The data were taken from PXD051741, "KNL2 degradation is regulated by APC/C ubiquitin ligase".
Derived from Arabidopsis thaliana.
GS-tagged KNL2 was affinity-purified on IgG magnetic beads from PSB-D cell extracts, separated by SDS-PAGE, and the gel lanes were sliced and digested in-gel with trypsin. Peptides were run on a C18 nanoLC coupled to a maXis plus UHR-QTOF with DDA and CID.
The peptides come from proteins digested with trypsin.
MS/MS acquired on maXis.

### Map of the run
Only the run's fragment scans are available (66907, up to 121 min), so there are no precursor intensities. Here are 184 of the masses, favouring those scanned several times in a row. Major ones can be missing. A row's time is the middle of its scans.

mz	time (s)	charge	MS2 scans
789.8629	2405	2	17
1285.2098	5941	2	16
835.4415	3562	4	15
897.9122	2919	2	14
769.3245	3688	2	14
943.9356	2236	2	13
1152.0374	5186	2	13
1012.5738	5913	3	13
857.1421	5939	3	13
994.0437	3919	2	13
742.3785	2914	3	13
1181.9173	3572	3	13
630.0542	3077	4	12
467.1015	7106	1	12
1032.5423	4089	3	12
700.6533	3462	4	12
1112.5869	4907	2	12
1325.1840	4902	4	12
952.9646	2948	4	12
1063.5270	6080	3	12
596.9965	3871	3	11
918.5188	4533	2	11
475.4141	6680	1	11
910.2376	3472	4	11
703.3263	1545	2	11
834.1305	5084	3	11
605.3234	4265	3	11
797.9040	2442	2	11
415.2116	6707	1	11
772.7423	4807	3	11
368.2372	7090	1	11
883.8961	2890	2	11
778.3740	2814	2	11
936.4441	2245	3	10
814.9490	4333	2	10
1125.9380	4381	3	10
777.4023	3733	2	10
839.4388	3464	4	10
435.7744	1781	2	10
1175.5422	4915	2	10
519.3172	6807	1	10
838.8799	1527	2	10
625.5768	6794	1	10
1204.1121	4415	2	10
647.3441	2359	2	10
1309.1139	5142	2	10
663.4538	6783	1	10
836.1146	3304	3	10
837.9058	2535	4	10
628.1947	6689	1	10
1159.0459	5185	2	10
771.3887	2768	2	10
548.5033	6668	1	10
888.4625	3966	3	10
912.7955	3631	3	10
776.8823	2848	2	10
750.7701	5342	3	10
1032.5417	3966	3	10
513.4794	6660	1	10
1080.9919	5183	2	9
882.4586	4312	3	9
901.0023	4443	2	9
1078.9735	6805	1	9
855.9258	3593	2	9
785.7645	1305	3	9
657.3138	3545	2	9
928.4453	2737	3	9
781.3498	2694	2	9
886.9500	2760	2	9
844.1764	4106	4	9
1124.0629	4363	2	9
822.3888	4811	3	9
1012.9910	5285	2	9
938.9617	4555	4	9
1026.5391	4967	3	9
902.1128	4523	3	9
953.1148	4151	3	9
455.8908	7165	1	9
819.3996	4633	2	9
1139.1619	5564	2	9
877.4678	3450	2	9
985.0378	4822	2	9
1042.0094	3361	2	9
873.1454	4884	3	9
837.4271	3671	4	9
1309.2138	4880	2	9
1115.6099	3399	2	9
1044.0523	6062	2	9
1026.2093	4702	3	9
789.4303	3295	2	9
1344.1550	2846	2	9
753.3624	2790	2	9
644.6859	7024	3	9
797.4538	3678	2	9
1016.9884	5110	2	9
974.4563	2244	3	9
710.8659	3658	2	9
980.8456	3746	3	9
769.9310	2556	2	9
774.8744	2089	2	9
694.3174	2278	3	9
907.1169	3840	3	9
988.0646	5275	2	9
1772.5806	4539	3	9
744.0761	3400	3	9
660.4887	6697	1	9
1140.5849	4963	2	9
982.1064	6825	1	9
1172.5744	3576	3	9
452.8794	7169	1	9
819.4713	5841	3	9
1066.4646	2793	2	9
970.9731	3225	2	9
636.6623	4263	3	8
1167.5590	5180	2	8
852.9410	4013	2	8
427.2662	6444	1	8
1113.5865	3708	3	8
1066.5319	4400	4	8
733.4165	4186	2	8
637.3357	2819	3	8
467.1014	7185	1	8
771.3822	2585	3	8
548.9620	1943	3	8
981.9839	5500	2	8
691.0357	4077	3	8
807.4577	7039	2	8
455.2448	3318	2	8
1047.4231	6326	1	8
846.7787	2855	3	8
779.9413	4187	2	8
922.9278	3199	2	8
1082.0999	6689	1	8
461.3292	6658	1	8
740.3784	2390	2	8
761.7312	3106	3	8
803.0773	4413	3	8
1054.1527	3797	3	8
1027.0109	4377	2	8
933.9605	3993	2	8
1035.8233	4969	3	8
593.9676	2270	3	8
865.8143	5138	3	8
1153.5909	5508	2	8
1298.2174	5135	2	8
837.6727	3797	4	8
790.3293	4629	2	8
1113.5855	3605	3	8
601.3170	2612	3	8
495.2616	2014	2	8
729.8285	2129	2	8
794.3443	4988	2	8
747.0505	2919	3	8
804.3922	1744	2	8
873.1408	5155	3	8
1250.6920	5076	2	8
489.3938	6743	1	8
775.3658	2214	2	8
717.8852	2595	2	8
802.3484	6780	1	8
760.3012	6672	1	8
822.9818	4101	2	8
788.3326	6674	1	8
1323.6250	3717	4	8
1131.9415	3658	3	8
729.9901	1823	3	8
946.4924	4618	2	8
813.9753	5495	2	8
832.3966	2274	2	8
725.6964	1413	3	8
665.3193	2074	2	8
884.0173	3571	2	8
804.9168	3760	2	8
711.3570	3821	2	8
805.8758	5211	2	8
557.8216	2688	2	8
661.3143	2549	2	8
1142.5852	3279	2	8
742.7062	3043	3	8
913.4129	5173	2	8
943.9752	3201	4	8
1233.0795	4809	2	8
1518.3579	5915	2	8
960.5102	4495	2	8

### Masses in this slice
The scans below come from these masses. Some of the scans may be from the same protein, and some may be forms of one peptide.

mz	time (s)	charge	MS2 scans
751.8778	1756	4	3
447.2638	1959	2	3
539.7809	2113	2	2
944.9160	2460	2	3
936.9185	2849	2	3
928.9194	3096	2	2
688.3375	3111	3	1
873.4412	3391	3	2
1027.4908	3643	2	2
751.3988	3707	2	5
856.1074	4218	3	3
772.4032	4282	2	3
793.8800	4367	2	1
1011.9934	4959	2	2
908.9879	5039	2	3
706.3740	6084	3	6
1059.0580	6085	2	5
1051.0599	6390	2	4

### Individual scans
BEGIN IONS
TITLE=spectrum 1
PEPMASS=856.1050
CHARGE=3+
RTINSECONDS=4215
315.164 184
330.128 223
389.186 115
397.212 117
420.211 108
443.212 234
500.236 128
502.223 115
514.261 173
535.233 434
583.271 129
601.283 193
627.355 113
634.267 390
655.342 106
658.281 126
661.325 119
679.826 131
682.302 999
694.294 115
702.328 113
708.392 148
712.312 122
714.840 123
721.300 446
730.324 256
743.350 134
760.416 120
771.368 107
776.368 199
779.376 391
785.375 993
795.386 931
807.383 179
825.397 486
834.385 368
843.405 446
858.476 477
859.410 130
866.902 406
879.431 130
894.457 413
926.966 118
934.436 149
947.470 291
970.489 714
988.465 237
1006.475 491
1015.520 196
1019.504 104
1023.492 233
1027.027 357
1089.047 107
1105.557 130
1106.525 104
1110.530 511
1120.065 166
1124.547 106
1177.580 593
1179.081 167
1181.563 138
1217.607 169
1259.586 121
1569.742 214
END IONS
Candidates, best first:
#1 LVDWLSEYDILLSSSHPTIYSK: probable, 90%
Protein: Nuclear pore complex protein NUP85 (NUP85, Q8RXH2)
Marked peaks:
m/z 397.212: y3+
m/z 514.261: b4+
m/z 627.355: b5+
m/z 708.392: y6+
m/z 926.966: y16++
m/z 970.489: y17++
m/z 988.465: b8-H2O+
m/z 1006.475: b8+
m/z 1019.504: y9+
m/z 1027.027: y18++
m/z 1120.065: y19++
m/z 1177.580: y20++

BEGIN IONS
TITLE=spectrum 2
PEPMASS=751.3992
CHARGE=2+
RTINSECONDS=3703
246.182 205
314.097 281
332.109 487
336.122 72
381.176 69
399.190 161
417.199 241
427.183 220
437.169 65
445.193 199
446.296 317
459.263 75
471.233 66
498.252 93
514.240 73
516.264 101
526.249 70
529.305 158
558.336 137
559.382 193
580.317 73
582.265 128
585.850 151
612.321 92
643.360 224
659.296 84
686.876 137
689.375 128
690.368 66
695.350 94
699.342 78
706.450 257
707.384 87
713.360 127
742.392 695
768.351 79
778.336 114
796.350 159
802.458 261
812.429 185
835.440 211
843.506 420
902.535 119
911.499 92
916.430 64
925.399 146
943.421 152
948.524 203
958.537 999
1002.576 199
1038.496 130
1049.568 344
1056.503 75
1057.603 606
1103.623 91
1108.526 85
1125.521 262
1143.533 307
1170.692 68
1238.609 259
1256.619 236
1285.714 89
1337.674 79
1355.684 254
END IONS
Candidates, best first:
#1 ESDLVDHFISLVK: secure, 99%
Protein: Serine/threonine-protein phosphatase 2A 65 kDa regulatory subunit A beta isoform (PP2AA2, Q38950)
Marked peaks:
m/z 246.182: y2+
m/z 314.097: b3-H2O+
m/z 332.109: b3+
m/z 417.199: a4+
m/z 427.183: b4-H2O+
m/z 445.193: b4+
m/z 446.296: y4+
m/z 526.249: b5-H2O+
m/z 529.305: y9++
m/z 559.382: y5+
m/z 585.850: y10++
m/z 643.360: y11++
m/z 659.296: b6+
m/z 686.876: y12++
m/z 706.450: y6+
m/z 742.392: precursor-H2O++
m/z 768.351: a7+
m/z 778.336: b7-H2O+
m/z 796.350: b7+
m/z 843.506: y7+
m/z 925.399: b8-H2O+
m/z 943.421: b8+
m/z 958.537: y8+
m/z 1038.496: b9-H2O+
m/z 1056.503: b9+
m/z 1057.603: y9+
m/z 1125.521: b10-H2O+
m/z 1143.533: b10+
m/z 1170.692: y10+
m/z 1238.609: b11-H2O+
m/z 1256.619: b11+
m/z 1285.714: y11+
m/z 1337.674: b12-H2O+
m/z 1355.684: b12+

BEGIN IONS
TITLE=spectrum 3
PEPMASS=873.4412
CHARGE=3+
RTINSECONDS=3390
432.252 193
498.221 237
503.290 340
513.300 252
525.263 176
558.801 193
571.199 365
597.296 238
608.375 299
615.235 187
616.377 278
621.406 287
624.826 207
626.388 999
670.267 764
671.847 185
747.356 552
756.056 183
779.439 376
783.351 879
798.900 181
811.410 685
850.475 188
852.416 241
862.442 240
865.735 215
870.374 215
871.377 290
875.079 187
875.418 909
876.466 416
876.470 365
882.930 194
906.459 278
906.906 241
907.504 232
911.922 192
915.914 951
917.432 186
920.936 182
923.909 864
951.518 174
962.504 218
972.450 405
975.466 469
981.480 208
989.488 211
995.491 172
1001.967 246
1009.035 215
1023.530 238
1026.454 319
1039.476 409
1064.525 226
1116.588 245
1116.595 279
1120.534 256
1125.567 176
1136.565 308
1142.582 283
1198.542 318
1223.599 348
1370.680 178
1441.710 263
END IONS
Candidates, best first:
#1 WHIGQGAINSIAFSNDGAYLATVGR: secure, 99%
Protein: Transducin/WD40 repeat-like superfamily protein (At2g37160, F4IQ10)
Marked peaks:
m/z 432.252: y4+
m/z 503.290: y5+
m/z 616.377: y6+
m/z 624.826: b12++
m/z 779.439: y7+
m/z 798.900: b15++
m/z 811.410: y24+++
m/z 850.475: y8+
m/z 907.504: y9+
m/z 911.922: b18-NH3++
m/z 1001.967: b19++
m/z 1064.525: b10+
m/z 1136.565: y11+
m/z 1223.599: y12+
m/z 1370.680: y13+
m/z 1441.710: y14+

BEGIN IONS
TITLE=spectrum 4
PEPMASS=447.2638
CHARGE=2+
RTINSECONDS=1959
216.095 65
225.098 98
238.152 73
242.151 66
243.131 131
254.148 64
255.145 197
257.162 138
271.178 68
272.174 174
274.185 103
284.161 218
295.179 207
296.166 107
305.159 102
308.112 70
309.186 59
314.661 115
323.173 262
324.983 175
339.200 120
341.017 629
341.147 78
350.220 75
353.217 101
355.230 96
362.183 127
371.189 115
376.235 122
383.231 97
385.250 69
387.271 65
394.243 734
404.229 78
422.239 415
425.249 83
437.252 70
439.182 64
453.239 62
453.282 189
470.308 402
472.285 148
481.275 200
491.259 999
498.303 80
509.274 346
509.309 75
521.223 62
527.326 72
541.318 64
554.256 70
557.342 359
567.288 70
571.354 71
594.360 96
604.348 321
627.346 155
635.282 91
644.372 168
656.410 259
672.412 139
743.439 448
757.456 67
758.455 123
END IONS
Candidates, best first: no confident match

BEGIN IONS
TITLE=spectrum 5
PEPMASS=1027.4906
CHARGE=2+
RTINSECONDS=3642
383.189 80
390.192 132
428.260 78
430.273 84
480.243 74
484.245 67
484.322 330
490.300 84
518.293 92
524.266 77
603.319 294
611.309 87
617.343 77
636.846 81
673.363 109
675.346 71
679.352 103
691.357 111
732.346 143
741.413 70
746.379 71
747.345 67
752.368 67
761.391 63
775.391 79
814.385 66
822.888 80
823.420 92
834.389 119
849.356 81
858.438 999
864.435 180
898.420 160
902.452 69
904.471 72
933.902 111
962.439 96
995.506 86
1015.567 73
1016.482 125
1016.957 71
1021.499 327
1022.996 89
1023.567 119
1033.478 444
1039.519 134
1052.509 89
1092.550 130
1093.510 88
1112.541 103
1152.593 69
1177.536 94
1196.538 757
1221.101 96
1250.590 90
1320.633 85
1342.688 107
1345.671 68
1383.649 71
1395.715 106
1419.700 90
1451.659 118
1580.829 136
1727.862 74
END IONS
Candidates, best first:
#1 VSAC[Trioxidation]GVFHIAYPSAPDMLK: outside chance, 35%
Protein: Serine/threonine-protein phosphatase 2A 65 kDa regulatory subunit A beta isoform (PP2AA2, Q38950), if the peptide is right
Marked peaks:
m/z 603.319: y5+
m/z 761.391: y7+
m/z 823.420: y15++
m/z 849.356: b8+
m/z 858.438: y8+
m/z 962.439: b9+
m/z 1021.499: y9+
m/z 1033.478: b10+
m/z 1092.550: y10+
m/z 1196.538: b11+
m/z 1342.688: y12+
m/z 1451.659: b14+

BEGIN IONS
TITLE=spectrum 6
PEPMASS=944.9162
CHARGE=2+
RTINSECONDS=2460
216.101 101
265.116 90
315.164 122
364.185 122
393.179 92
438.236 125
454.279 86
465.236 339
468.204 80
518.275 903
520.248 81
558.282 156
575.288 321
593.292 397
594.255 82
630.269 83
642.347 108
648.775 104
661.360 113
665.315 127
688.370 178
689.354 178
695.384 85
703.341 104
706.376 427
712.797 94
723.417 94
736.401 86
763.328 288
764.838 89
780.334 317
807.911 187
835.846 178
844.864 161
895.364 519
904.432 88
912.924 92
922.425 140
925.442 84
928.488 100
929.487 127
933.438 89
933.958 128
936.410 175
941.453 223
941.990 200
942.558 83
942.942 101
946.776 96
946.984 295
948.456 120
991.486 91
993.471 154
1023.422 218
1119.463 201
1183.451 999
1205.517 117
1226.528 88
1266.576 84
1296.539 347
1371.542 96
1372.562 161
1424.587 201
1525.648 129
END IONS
Candidates, best first:
#1 SLYTQLC[Carbamidomethyl]QDDM[Oxidation]PM[Oxidation]VR: secure, 99%
Protein: Serine/threonine-protein phosphatase 2A 65 kDa regulatory subunit A beta isoform (PP2AA2, Q38950)
Marked peaks:
m/z 265.116: int YT
m/z 364.185: b3+
m/z 393.179: int YTQ
m/z 454.279: y4-CH4SO+
m/z 465.236: b4+
m/z 518.275: y4+
m/z 575.288: b5-H2O+
m/z 593.292: b5+
m/z 648.775: y10++
m/z 665.315: y5+
m/z 688.370: b6-H2O+
m/z 689.354: b6-NH3+
m/z 706.376: b6+
m/z 712.797: y11++
m/z 763.328: y12++
m/z 780.334: y6+
m/z 835.846: y13-H2O++
m/z 844.864: y13++
m/z 895.364: y7+
m/z 936.410: precursor-NH3++
m/z 1023.422: y8+
m/z 1183.451: y9+
m/z 1296.539: y10+
m/z 1371.542: b11+
m/z 1424.587: y11+
m/z 1525.648: y12+

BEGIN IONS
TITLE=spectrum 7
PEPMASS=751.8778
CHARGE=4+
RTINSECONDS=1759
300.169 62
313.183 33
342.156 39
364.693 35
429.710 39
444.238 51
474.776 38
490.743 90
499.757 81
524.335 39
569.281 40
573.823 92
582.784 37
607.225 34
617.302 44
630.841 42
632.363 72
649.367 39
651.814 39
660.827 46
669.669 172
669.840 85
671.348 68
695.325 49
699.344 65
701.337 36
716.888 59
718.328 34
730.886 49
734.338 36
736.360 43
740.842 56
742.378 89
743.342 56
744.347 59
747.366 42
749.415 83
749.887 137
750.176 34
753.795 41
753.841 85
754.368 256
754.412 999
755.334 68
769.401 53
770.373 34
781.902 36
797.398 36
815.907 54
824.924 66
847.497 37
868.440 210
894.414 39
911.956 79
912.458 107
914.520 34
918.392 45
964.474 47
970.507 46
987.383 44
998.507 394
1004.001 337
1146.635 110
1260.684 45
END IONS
Candidates, best first:
#1 IWTRPDTQPSSSSEATNPTTSKPSLTSK: probable, 90%
Protein: Transducin/WD40 repeat-like superfamily protein (At2g37160, F4IQ10)
Marked peaks:
m/z 300.169: b2+
m/z 444.238: int WTR
m/z 474.776: y9++
m/z 499.757: b8++
m/z 573.823: y11++
m/z 630.841: y12++
m/z 632.363: y6+
m/z 669.669: y20+++
m/z 716.888: y14++
m/z 769.401: b6+
m/z 824.924: y16++
m/z 847.497: y8+
m/z 868.440: y17++
m/z 911.956: y18++
m/z 912.458: y18++ isotope
m/z 964.474: y27+++
m/z 970.507: a8+
m/z 998.507: b8+
m/z 1004.001: y20++
m/z 1146.635: y11+
m/z 1260.684: y12+

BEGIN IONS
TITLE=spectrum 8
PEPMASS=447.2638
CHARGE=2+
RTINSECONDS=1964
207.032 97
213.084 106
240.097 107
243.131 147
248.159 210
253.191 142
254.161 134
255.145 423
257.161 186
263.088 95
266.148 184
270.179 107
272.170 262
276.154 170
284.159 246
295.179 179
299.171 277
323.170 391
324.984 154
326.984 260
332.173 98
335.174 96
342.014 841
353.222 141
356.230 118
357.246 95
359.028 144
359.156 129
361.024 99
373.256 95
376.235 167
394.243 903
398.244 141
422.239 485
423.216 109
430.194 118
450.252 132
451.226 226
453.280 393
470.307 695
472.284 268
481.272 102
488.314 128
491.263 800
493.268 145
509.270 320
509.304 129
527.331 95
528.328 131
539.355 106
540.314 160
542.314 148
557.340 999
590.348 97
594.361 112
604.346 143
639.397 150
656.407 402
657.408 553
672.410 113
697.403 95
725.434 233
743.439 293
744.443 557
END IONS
Candidates, best first:
#1 PVQPSLPR: probable, 90%
Protein: Uncharacterized protein (At4g27480, A0A384LLG7)
Marked peaks:
m/z 254.161: y2-H2O+
m/z 255.145: y2-NH3+
m/z 272.170: y2+
m/z 394.243: a4+
m/z 422.239: b4+
m/z 472.284: y4+
m/z 481.272: a5+
m/z 491.263: b5-H2O+
m/z 509.270: b5+
m/z 604.346: b6-H2O+
m/z 697.403: y6+

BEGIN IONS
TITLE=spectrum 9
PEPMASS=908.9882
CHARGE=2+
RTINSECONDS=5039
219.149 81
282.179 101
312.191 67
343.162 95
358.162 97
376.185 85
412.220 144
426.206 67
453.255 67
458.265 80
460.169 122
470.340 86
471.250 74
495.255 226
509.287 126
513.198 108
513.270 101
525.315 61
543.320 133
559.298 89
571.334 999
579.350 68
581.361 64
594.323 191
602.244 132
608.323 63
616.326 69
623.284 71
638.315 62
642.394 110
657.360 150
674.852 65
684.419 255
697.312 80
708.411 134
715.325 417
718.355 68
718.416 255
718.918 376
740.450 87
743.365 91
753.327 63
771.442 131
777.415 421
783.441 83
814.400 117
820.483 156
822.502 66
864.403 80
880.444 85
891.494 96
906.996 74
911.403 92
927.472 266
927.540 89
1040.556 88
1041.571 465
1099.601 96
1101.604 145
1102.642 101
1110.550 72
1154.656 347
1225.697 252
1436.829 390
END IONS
Candidates, best first:
#1 ADGSEAAIVLLPSNITVF: probable, 90%
Protein: Serine aminopeptidase S33 domain-containing protein (Q9LUH4)
Marked peaks:
m/z 460.169: b5+
m/z 513.198: b6-H2O+
m/z 602.244: b7+
m/z 697.312: b8-H2O+
m/z 715.325: b8+
m/z 777.415: y7+
m/z 814.400: b9+
m/z 927.472: b10+
m/z 1040.556: b11+
m/z 1102.642: y10+

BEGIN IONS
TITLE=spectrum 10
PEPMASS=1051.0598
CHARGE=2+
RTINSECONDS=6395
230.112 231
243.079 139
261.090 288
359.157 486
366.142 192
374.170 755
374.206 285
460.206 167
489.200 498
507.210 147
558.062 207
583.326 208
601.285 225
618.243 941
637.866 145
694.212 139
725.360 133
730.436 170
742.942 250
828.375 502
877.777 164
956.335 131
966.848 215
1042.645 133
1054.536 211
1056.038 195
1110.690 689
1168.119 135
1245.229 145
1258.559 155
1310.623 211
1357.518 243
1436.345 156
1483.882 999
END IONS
Candidates, best first:
#1 [Acetyl]-SMIDEPLYPIAVLIDELK: probable, 90%
Protein: Serine/threonine-protein phosphatase 2A 65 kDa regulatory subunit A beta isoform (PP2AA2, Q38950)
Marked peaks:
m/z 243.079: b2-H2O+
m/z 261.090: b2+
m/z 374.170: b3+
m/z 374.206: int PLY
m/z 489.200: b4+
m/z 618.243: b5+
m/z 730.436: y6+
m/z 828.375: b7+
m/z 1110.690: y10+
m/z 1483.882: y13+

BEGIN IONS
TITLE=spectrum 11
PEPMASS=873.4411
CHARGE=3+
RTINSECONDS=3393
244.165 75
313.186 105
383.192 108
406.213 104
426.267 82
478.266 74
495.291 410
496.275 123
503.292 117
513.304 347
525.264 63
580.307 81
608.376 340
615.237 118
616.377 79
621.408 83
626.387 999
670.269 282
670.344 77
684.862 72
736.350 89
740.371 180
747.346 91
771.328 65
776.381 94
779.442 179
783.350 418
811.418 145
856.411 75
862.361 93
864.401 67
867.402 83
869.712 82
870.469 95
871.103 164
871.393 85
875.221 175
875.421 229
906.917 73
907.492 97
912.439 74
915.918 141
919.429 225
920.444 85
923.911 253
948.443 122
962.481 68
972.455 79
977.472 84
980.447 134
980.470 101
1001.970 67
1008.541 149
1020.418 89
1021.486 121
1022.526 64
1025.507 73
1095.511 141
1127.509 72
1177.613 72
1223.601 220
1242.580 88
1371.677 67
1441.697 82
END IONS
The same precursor as scan 3 and at about the same time. Recurring here: that scan's b19++, y5+, y6+, y7+, y9+, y12+, y14+ and y24+++.
Candidates, best first:
#1 WHIGQGAINSIAFSNDGAYLATVGR: probable, 90%
Protein: Transducin/WD40 repeat-like superfamily protein (At2g37160, F4IQ10)
Marked peaks:
m/z 503.292: y5+
m/z 580.307: b11-H2O++
m/z 616.377: y6+
m/z 779.442: y7+
m/z 811.418: y24+++
m/z 856.411: b16++
m/z 907.492: y9+
m/z 920.444: b18++
m/z 1001.970: b19++
m/z 1022.526: y10+
m/z 1177.613: b11+
m/z 1223.601: y12+
m/z 1441.697: y14+

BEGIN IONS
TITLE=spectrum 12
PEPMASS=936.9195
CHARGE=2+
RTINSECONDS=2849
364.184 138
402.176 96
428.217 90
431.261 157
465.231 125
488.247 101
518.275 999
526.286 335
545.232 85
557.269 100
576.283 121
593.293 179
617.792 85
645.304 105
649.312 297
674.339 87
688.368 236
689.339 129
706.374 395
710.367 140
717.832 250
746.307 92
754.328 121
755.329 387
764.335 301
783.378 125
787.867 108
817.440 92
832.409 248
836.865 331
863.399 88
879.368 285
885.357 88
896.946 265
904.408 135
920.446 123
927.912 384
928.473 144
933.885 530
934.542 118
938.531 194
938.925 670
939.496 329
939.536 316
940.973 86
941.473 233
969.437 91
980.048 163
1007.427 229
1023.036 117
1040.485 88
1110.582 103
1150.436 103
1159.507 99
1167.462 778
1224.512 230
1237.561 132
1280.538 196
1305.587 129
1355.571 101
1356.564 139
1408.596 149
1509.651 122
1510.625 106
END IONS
Against scan 6, the neutral mass is about 15.99 Da lighter. The peaks in common include scan 6's b3+, b4+, b5+, b6+ and y4+. Shifted by that mass: that scan's b11+ to 1355.571, y5+ to 649.312, y6+ to 764.335, y7+ to 879.368, y8+ to 1007.427.
Candidates, best first:
#1 SLYTQLC[Carbamidomethyl]QDDMPM[Oxidation]VR: secure, 99%
Protein: Serine/threonine-protein phosphatase 2A 65 kDa regulatory subunit A beta isoform (PP2AA2, Q38950)
Marked peaks:
m/z 364.184: b3+
m/z 465.231: b4+
m/z 518.275: y4+
m/z 593.293: b5+
m/z 649.312: y5+
m/z 688.368: b6-H2O+
m/z 689.339: b6-NH3+
m/z 706.374: b6+
m/z 755.329: y12++
m/z 764.335: y6+
m/z 836.865: y13++
m/z 879.368: y7+
m/z 927.912: precursor-H2O++
m/z 1007.427: y8+
m/z 1150.436: y9-NH3+
m/z 1167.462: y9+
m/z 1224.512: b10+
m/z 1280.538: y10+
m/z 1355.571: b11+
m/z 1356.564: b11+ isotope
m/z 1408.596: y11+
m/z 1509.651: y12+

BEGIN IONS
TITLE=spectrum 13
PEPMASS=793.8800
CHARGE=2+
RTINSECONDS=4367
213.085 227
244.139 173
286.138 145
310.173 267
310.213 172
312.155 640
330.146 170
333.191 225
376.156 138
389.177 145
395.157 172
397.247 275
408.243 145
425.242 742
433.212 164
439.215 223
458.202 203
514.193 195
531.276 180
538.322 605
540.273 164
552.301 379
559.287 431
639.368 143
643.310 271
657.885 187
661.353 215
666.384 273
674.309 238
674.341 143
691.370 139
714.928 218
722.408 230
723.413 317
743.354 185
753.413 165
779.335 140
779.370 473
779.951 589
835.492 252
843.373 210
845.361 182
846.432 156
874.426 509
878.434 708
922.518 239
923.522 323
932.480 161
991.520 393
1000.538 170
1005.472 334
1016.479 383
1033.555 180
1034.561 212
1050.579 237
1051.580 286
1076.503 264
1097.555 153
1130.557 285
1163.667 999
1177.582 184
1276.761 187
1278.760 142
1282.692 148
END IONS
Candidates, best first:
#1 AAWELMELFYADK: probable, 90%
Protein: Nuclear pore complex protein NUP85 (NUP85, Q8RXH2)
Marked peaks:
m/z 458.202: b4+
m/z 643.310: y5+
m/z 1016.479: y8+
Apparently also in the isolation window: DPVLLQSLGLLEYK (2+), giving b2+ 213.085, y2+ 310.173, b3+ 312.155, b4+ 425.242, y3+ 439.215, b5+ 538.322, y4+ 552.301, b6+ 666.384, y6+ 722.408, b7+ 753.413, y7+ 835.492, y8+ 922.518, b9+ 923.522, y9+ 1050.579, y10+ 1163.667

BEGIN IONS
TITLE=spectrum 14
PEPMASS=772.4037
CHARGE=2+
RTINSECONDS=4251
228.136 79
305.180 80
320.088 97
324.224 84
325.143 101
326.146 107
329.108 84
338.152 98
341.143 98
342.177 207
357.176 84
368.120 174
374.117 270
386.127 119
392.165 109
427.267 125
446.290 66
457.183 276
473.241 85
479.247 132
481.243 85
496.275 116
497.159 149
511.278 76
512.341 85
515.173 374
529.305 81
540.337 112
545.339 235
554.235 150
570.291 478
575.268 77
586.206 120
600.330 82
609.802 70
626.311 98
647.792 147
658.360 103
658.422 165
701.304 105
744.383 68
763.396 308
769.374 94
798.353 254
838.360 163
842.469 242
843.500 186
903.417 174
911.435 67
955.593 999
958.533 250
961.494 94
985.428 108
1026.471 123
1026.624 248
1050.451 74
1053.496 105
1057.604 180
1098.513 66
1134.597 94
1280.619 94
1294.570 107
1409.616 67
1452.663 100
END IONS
Against scan 2, the neutral mass is about 42.01 Da heavier. Recurring here: scan 2's y4+, y7+, y8+, y9+ and y9++. Shifted by that mass: scan 2's b3+ to 374.117, b6+ to 701.304, b7+ to 838.360, b8+ to 985.428, b9+ to 1098.513.
Candidates, best first:
#1 [Acetyl]-ESDLVDHFISLVK: favoured, 75%
Protein: Serine/threonine-protein phosphatase 2A 65 kDa regulatory subunit A beta isoform (PP2AA2, Q38950), if the peptide is right
Marked peaks:
m/z 374.117: b3+
m/z 446.290: y4+
m/z 529.305: y9++
m/z 701.304: b6+
m/z 763.396: precursor-H2O++
m/z 838.360: b7+
m/z 843.500: y7+
m/z 958.533: y8+
m/z 985.428: b8+
m/z 1057.604: y9+
m/z 1098.513: b9+
m/z 1280.619: b11-H2O+

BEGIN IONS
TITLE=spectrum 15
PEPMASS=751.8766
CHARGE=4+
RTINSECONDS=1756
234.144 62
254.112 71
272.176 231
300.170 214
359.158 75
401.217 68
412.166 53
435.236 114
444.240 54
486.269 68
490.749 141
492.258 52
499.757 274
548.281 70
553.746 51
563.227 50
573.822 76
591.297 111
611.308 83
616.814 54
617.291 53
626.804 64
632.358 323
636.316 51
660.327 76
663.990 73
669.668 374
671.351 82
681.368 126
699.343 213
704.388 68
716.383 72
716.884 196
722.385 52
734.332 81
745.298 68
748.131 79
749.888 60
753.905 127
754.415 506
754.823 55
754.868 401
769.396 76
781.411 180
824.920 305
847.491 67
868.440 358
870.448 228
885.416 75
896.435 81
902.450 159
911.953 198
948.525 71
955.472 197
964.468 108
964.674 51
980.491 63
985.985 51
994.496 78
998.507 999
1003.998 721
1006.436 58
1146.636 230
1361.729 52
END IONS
Same precursor as scan 7 and at about the same time. The peaks in common include scan 7's y11++, y14++, y16++, y17++, y18++, y20++, y20+++ and y27+++.
Candidates, best first:
#1 IWTRPDTQPSSSSEATNPTTSKPSLTSK: secure, 99%
Protein: Transducin/WD40 repeat-like superfamily protein (At2g37160, F4IQ10)
Marked peaks:
m/z 234.144: y2+
m/z 272.176: a2+
m/z 300.170: b2+
m/z 359.158: int PSSS
m/z 401.217: b3+
m/z 490.749: b8-H2O++
m/z 499.757: b8++
m/z 548.281: b9++
m/z 573.822: y11++
m/z 626.804: b11-NH3++
m/z 632.358: y6+
m/z 669.668: y20+++
m/z 681.368: y13++
m/z 716.884: y14++
m/z 769.396: b6+
m/z 781.411: y15++
m/z 824.920: y16++
m/z 847.491: y8+
m/z 868.440: y17++
m/z 870.448: b7+
m/z 902.450: y26+++
m/z 911.953: y18++
m/z 948.525: y9+
m/z 955.472: y19++
m/z 964.468: y27+++
m/z 980.491: b8-H2O+
m/z 998.507: b8+
m/z 1003.998: y20++
m/z 1146.636: y11+
m/z 1361.729: y13+

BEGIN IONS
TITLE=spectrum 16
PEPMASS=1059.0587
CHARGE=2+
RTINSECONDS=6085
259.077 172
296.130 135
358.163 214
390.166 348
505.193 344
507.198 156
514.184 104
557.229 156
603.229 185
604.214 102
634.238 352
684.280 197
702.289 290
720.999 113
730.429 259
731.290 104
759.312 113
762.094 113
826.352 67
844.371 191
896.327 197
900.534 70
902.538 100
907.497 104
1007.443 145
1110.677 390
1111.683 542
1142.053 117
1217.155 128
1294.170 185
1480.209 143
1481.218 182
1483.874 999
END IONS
Relative to scan 10, the neutral mass is about 16.00 Da heavier. Recurring here: scan 10's y6+, y10+ and y13+. Moved by the same mass: that scan's b3+ to 390.166, b4+ to 505.193, b5+ to 634.238, b7+ to 844.371.
Candidates, best first:
#1 [Acetyl]-SM[Oxidation]IDEPLYPIAVLIDELK: probable, 90%
Protein: Serine/threonine-protein phosphatase 2A 65 kDa regulatory subunit A beta isoform (PP2AA2, Q38950)
Marked peaks:
m/z 259.077: b2-H2O+
m/z 358.163: int IDE
m/z 390.166: b3+
m/z 505.193: b4+
m/z 634.238: b5+
m/z 730.429: y6+
m/z 731.290: b6+
m/z 826.352: b7-H2O+
m/z 844.371: b7+
m/z 900.534: y8+
m/z 1007.443: b8+
m/z 1110.677: y10+
m/z 1483.874: y13+

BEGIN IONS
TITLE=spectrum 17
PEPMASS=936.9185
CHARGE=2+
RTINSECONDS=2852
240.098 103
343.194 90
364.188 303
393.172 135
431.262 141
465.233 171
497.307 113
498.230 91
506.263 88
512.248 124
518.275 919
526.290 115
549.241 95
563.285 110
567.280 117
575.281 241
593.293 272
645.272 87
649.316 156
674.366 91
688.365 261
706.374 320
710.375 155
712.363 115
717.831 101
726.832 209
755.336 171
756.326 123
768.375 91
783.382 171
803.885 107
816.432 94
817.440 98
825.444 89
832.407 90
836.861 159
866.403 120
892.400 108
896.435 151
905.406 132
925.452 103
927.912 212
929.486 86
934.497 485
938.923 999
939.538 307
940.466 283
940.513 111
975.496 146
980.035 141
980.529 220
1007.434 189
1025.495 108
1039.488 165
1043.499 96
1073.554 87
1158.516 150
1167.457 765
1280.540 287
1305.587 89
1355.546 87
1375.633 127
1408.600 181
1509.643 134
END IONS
The same precursor as scan 12 and at about the same time. The peaks in common include that scan's y5+, y8+, y9+, y10+, y11+, y12+, y12++ and y13++.
Candidates, best first:
#1 SLYTQLC[Carbamidomethyl]QDDMPM[Oxidation]VR: secure, 98%
Protein: Serine/threonine-protein phosphatase 2A 65 kDa regulatory subunit A beta isoform (PP2AA2, Q38950)
Marked peaks:
m/z 364.188: b3+
m/z 465.233: b4+
m/z 506.263: int LYTQ
m/z 518.275: y4+
m/z 575.281: b5-H2O+
m/z 593.293: b5+
m/z 649.316: y5+
m/z 688.365: b6-H2O+
m/z 706.374: b6+
m/z 755.336: y12++
m/z 836.861: y13++
m/z 866.403: b7+
m/z 927.912: precursor-H2O++
m/z 1007.434: y8+
m/z 1167.457: y9+
m/z 1280.540: y10+
m/z 1355.546: b11+
m/z 1408.600: y11+
m/z 1509.643: y12+

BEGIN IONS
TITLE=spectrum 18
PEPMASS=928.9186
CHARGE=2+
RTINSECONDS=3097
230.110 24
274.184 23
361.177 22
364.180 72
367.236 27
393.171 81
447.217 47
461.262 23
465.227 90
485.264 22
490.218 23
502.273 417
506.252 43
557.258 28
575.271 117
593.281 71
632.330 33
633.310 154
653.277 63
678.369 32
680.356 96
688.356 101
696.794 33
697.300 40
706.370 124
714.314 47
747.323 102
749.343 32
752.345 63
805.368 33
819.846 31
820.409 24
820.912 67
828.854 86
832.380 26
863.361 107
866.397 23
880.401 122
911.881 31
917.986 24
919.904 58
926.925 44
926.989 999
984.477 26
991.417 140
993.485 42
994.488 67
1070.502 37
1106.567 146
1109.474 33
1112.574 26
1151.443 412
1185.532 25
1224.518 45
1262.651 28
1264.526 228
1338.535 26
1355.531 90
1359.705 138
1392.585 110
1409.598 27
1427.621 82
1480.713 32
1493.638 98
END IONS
Against scan 17, the neutral mass is about 16.00 Da lighter. Recurring here: scan 17's b3+, b4+, b5+, b6+, b7+ and b11+. Shifted by that mass: scan 17's y4+ to 502.273, y5+ to 633.310, y8+ to 991.417, y9+ to 1151.443, y10+ to 1264.526.
Candidates, best first:
#1 SLYTQLC[Carbamidomethyl]QDDMPMVR: secure, 99%
Protein: Serine/threonine-protein phosphatase 2A 65 kDa regulatory subunit A beta isoform (PP2AA2, Q38950)
Marked peaks:
m/z 230.110: int TQ
m/z 274.184: y2+
m/z 364.180: b3+
m/z 393.171: int YTQ
m/z 447.217: b4-H2O+
m/z 465.227: b4+
m/z 502.273: y4+
m/z 506.252: int LYTQ
m/z 575.271: b5-H2O+
m/z 593.281: b5+
m/z 633.310: y5+
m/z 678.369: a6+
m/z 688.356: b6-H2O+
m/z 696.794: y11++
m/z 697.300: y11++ isotope
m/z 706.370: b6+
m/z 747.323: y12++
m/z 819.846: y13-H2O++
m/z 828.854: y13++
m/z 863.361: y7+
m/z 866.397: b7+
m/z 919.904: precursor-H2O++
m/z 991.417: y8+
m/z 1109.474: b9+
m/z 1151.443: y9+
m/z 1224.518: b10+
m/z 1264.526: y10+
m/z 1338.535: b11-NH3+
m/z 1355.531: b11+
m/z 1392.585: y11+
m/z 1493.638: y12+

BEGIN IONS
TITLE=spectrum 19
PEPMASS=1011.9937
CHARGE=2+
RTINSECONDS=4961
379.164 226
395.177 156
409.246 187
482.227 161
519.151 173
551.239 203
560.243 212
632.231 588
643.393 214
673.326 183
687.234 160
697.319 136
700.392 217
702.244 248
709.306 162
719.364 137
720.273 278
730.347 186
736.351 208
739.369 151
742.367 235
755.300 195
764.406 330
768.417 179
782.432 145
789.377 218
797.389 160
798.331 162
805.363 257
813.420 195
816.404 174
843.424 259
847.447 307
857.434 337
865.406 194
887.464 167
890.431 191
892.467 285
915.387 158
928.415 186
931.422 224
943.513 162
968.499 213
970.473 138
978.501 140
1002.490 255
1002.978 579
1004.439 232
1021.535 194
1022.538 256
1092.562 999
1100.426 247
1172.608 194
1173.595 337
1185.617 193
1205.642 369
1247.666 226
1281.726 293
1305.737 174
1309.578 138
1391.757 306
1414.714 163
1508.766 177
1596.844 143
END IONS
Candidates, best first:
#1 DENC[Carbamidomethyl]LSVIAQQLFDSVGK: probable, 90%
Protein: Nuclear pore complex protein NUP85 (NUP85, Q8RXH2)
Marked peaks:
m/z 519.151: b4+
m/z 632.231: b5+
m/z 702.244: b6-NH3+
m/z 931.422: b8+
m/z 1002.978: precursor-H2O++
m/z 1021.535: y9+
m/z 1092.562: y10+
m/z 1205.642: y11+
m/z 1391.757: y13+

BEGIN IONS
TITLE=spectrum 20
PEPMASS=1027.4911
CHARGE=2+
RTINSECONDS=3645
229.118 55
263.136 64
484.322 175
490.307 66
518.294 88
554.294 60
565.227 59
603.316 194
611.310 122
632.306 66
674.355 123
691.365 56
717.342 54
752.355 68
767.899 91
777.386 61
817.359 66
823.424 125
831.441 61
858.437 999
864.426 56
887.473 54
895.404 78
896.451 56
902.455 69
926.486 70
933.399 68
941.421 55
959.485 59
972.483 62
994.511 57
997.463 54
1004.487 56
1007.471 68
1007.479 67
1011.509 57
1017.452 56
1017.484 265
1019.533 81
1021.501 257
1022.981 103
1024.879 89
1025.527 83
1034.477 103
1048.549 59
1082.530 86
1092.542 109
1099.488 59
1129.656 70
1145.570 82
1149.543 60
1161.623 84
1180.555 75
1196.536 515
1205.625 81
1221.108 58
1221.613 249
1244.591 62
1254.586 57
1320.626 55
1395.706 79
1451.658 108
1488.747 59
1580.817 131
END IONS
Candidates, best first:
#1 VSAC[Trioxidation]GVFHIAYPSAPDMLK: outside chance, 35%
Protein: Serine/threonine-protein phosphatase 2A 65 kDa regulatory subunit A beta isoform (PP2AA2, Q38950), if the peptide is right
Marked peaks:
m/z 565.227: b6+
m/z 603.316: y5+
m/z 674.355: y6+
m/z 823.424: y15++
m/z 858.437: y8+
m/z 1021.501: y9+
m/z 1092.542: y10+
m/z 1196.536: b11+
m/z 1205.625: y11+
m/z 1451.658: b14+

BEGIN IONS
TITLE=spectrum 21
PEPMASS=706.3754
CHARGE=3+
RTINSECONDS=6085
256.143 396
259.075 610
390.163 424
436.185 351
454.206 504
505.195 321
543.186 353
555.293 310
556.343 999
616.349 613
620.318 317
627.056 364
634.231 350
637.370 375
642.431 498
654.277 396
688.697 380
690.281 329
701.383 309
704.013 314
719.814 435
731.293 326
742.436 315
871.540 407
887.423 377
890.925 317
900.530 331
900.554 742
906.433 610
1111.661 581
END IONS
The same neutral mass as scan 16, at another charge and at about the same time. Recurring here: that scan's b3+, b4+, b5+, b6+ and y8+.
Candidates, best first:
#1 [Acetyl]-SM[Oxidation]IDEPLYPIAVLIDELK: probable, 90%
Protein: Serine/threonine-protein phosphatase 2A 65 kDa regulatory subunit A beta isoform (PP2AA2, Q38950)
Marked peaks:
m/z 259.075: b2-H2O+
m/z 390.163: b3+
m/z 505.195: b4+
m/z 634.231: b5+
m/z 637.370: y11++
m/z 731.293: b6+
m/z 742.436: y13++
m/z 900.530: y8+

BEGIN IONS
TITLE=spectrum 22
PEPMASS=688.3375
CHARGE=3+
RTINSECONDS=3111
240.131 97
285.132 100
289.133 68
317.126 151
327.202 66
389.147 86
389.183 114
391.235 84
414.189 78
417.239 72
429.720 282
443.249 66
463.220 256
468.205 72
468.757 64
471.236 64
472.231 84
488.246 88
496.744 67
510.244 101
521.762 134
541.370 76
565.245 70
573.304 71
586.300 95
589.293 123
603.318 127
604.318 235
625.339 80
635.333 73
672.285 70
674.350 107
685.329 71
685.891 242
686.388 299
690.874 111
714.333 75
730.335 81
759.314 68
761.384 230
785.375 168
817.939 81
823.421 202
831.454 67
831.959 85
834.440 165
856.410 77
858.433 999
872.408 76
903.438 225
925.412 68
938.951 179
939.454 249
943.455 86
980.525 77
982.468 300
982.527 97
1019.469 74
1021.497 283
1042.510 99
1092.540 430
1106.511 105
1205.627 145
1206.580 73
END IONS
Candidates, best first:
#1 VSAC[Carbamidomethyl]GVFHIAYPSAPDMLK: probable, 90%
Protein: Serine/threonine-protein phosphatase 2A 65 kDa regulatory subunit A beta isoform (PP2AA2, Q38950)
Marked peaks:
m/z 240.131: b3-H2O+
m/z 285.132: int FH
m/z 317.126: int C[Carbamidomethyl]GV
m/z 391.235: y3+
m/z 429.720: y8++
m/z 468.205: int PSAPD
m/z 488.246: y4-H2O+
m/z 521.762: b10++
m/z 603.318: y5+
m/z 674.350: y6+
m/z 761.384: y7+
m/z 823.421: y15++
m/z 858.433: y8+
m/z 903.438: y16++
m/z 938.951: y17++
m/z 939.454: y17++ isotope
m/z 982.468: y18++
m/z 1021.497: y9+
m/z 1042.510: b10+
m/z 1092.540: y10+
m/z 1205.627: y11+

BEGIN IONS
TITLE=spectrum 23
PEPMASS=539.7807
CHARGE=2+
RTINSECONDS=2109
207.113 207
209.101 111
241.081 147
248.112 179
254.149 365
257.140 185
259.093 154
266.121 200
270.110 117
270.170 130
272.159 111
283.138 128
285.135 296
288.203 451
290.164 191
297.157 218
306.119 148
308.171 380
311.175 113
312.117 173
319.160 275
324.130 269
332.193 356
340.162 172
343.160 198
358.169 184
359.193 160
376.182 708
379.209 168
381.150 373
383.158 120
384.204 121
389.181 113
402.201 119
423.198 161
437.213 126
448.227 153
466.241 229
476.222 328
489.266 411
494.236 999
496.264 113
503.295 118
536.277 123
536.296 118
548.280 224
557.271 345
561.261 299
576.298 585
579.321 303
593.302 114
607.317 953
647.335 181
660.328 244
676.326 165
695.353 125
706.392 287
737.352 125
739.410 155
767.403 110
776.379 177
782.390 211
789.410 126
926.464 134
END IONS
Candidates, best first:
#1 ALSFVGGN[Deamidated]GGAK: favoured, 65%
Protein: Transducin/WD40 repeat-like superfamily protein (At2g37160, F4IQ10), if the peptide is right
Marked peaks:
m/z 254.149: b3-H2O+
m/z 272.159: b3+
m/z 332.193: y4+
m/z 561.261: y7+
m/z 660.328: y8+

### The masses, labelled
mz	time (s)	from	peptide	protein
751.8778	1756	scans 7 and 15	IWTRPDTQPSSSSEATNPTTSKPSLTSK	Transducin/WD40 repeat-like superfamily protein (F4IQ10)
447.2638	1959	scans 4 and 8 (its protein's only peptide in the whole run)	PVQPSLPR	Uncharacterized protein (A0A384LLG7) (rests on one peptide)
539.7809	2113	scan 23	ALSFVGGN[Deamidated]GGAK (uncertain)	Transducin/WD40 repeat-like superfamily protein (F4IQ10), if the peptide is right
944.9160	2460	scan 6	SLYTQLC[Carbamidomethyl]QDDM[Oxidation]PM[Oxidation]VR	PP2AA2
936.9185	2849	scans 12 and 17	SLYTQLC[Carbamidomethyl]QDDMPM[Oxidation]VR	PP2AA2
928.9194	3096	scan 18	SLYTQLC[Carbamidomethyl]QDDMPMVR	PP2AA2
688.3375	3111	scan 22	VSAC[Carbamidomethyl]GVFHIAYPSAPDMLK	PP2AA2
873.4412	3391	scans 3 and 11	WHIGQGAINSIAFSNDGAYLATVGR	Transducin/WD40 repeat-like superfamily protein (F4IQ10)
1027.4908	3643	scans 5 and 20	VSAC[Trioxidation]GVFHIAYPSAPDMLK (only a guess)	PP2AA2, if the peptide is right
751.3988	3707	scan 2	ESDLVDHFISLVK	PP2AA2
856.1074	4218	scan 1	LVDWLSEYDILLSSSHPTIYSK	NUP85
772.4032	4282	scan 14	[Acetyl]-ESDLVDHFISLVK (uncertain)	PP2AA2, if the peptide is right
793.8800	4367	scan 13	AAWELMELFYADK	NUP85
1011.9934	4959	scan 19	DENC[Carbamidomethyl]LSVIAQQLFDSVGK	NUP85
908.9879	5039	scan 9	ADGSEAAIVLLPSNITVF	Serine aminopeptidase S33 domain-containing protein (Q9LUH4)
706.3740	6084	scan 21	[Acetyl]-SM[Oxidation]IDEPLYPIAVLIDELK	PP2AA2
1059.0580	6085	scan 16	[Acetyl]-SM[Oxidation]IDEPLYPIAVLIDELK	PP2AA2
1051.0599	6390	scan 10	[Acetyl]-SMIDEPLYPIAVLIDELK	PP2AA2

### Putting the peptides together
- Scans 1, 13 and 19: 3 peptides of Nuclear pore complex protein NUP85 (NUP85, Q8RXH2). These scans cover residues 170-182, 192-213 and 554-571 of its 716 residues.
- Scans 2, 6, 10, 12, 16, 17, 18, 21 and 22: 4 peptides of Serine/threonine-protein phosphatase 2A 65 kDa regulatory subunit A beta isoform (PP2AA2, Q38950). These scans cover residues 2-19, 119-131, 143-161 and 166-180 of its 587 residues. Scans 5, 14 and 20 may belong here too.
- Scans 3, 7, 11 and 15: 2 peptides of Transducin/WD40 repeat-like superfamily protein (At2g37160, F4IQ10). These scans cover residues 328-352 and 541-568 of its 573 residues. Scan 23 may belong here too.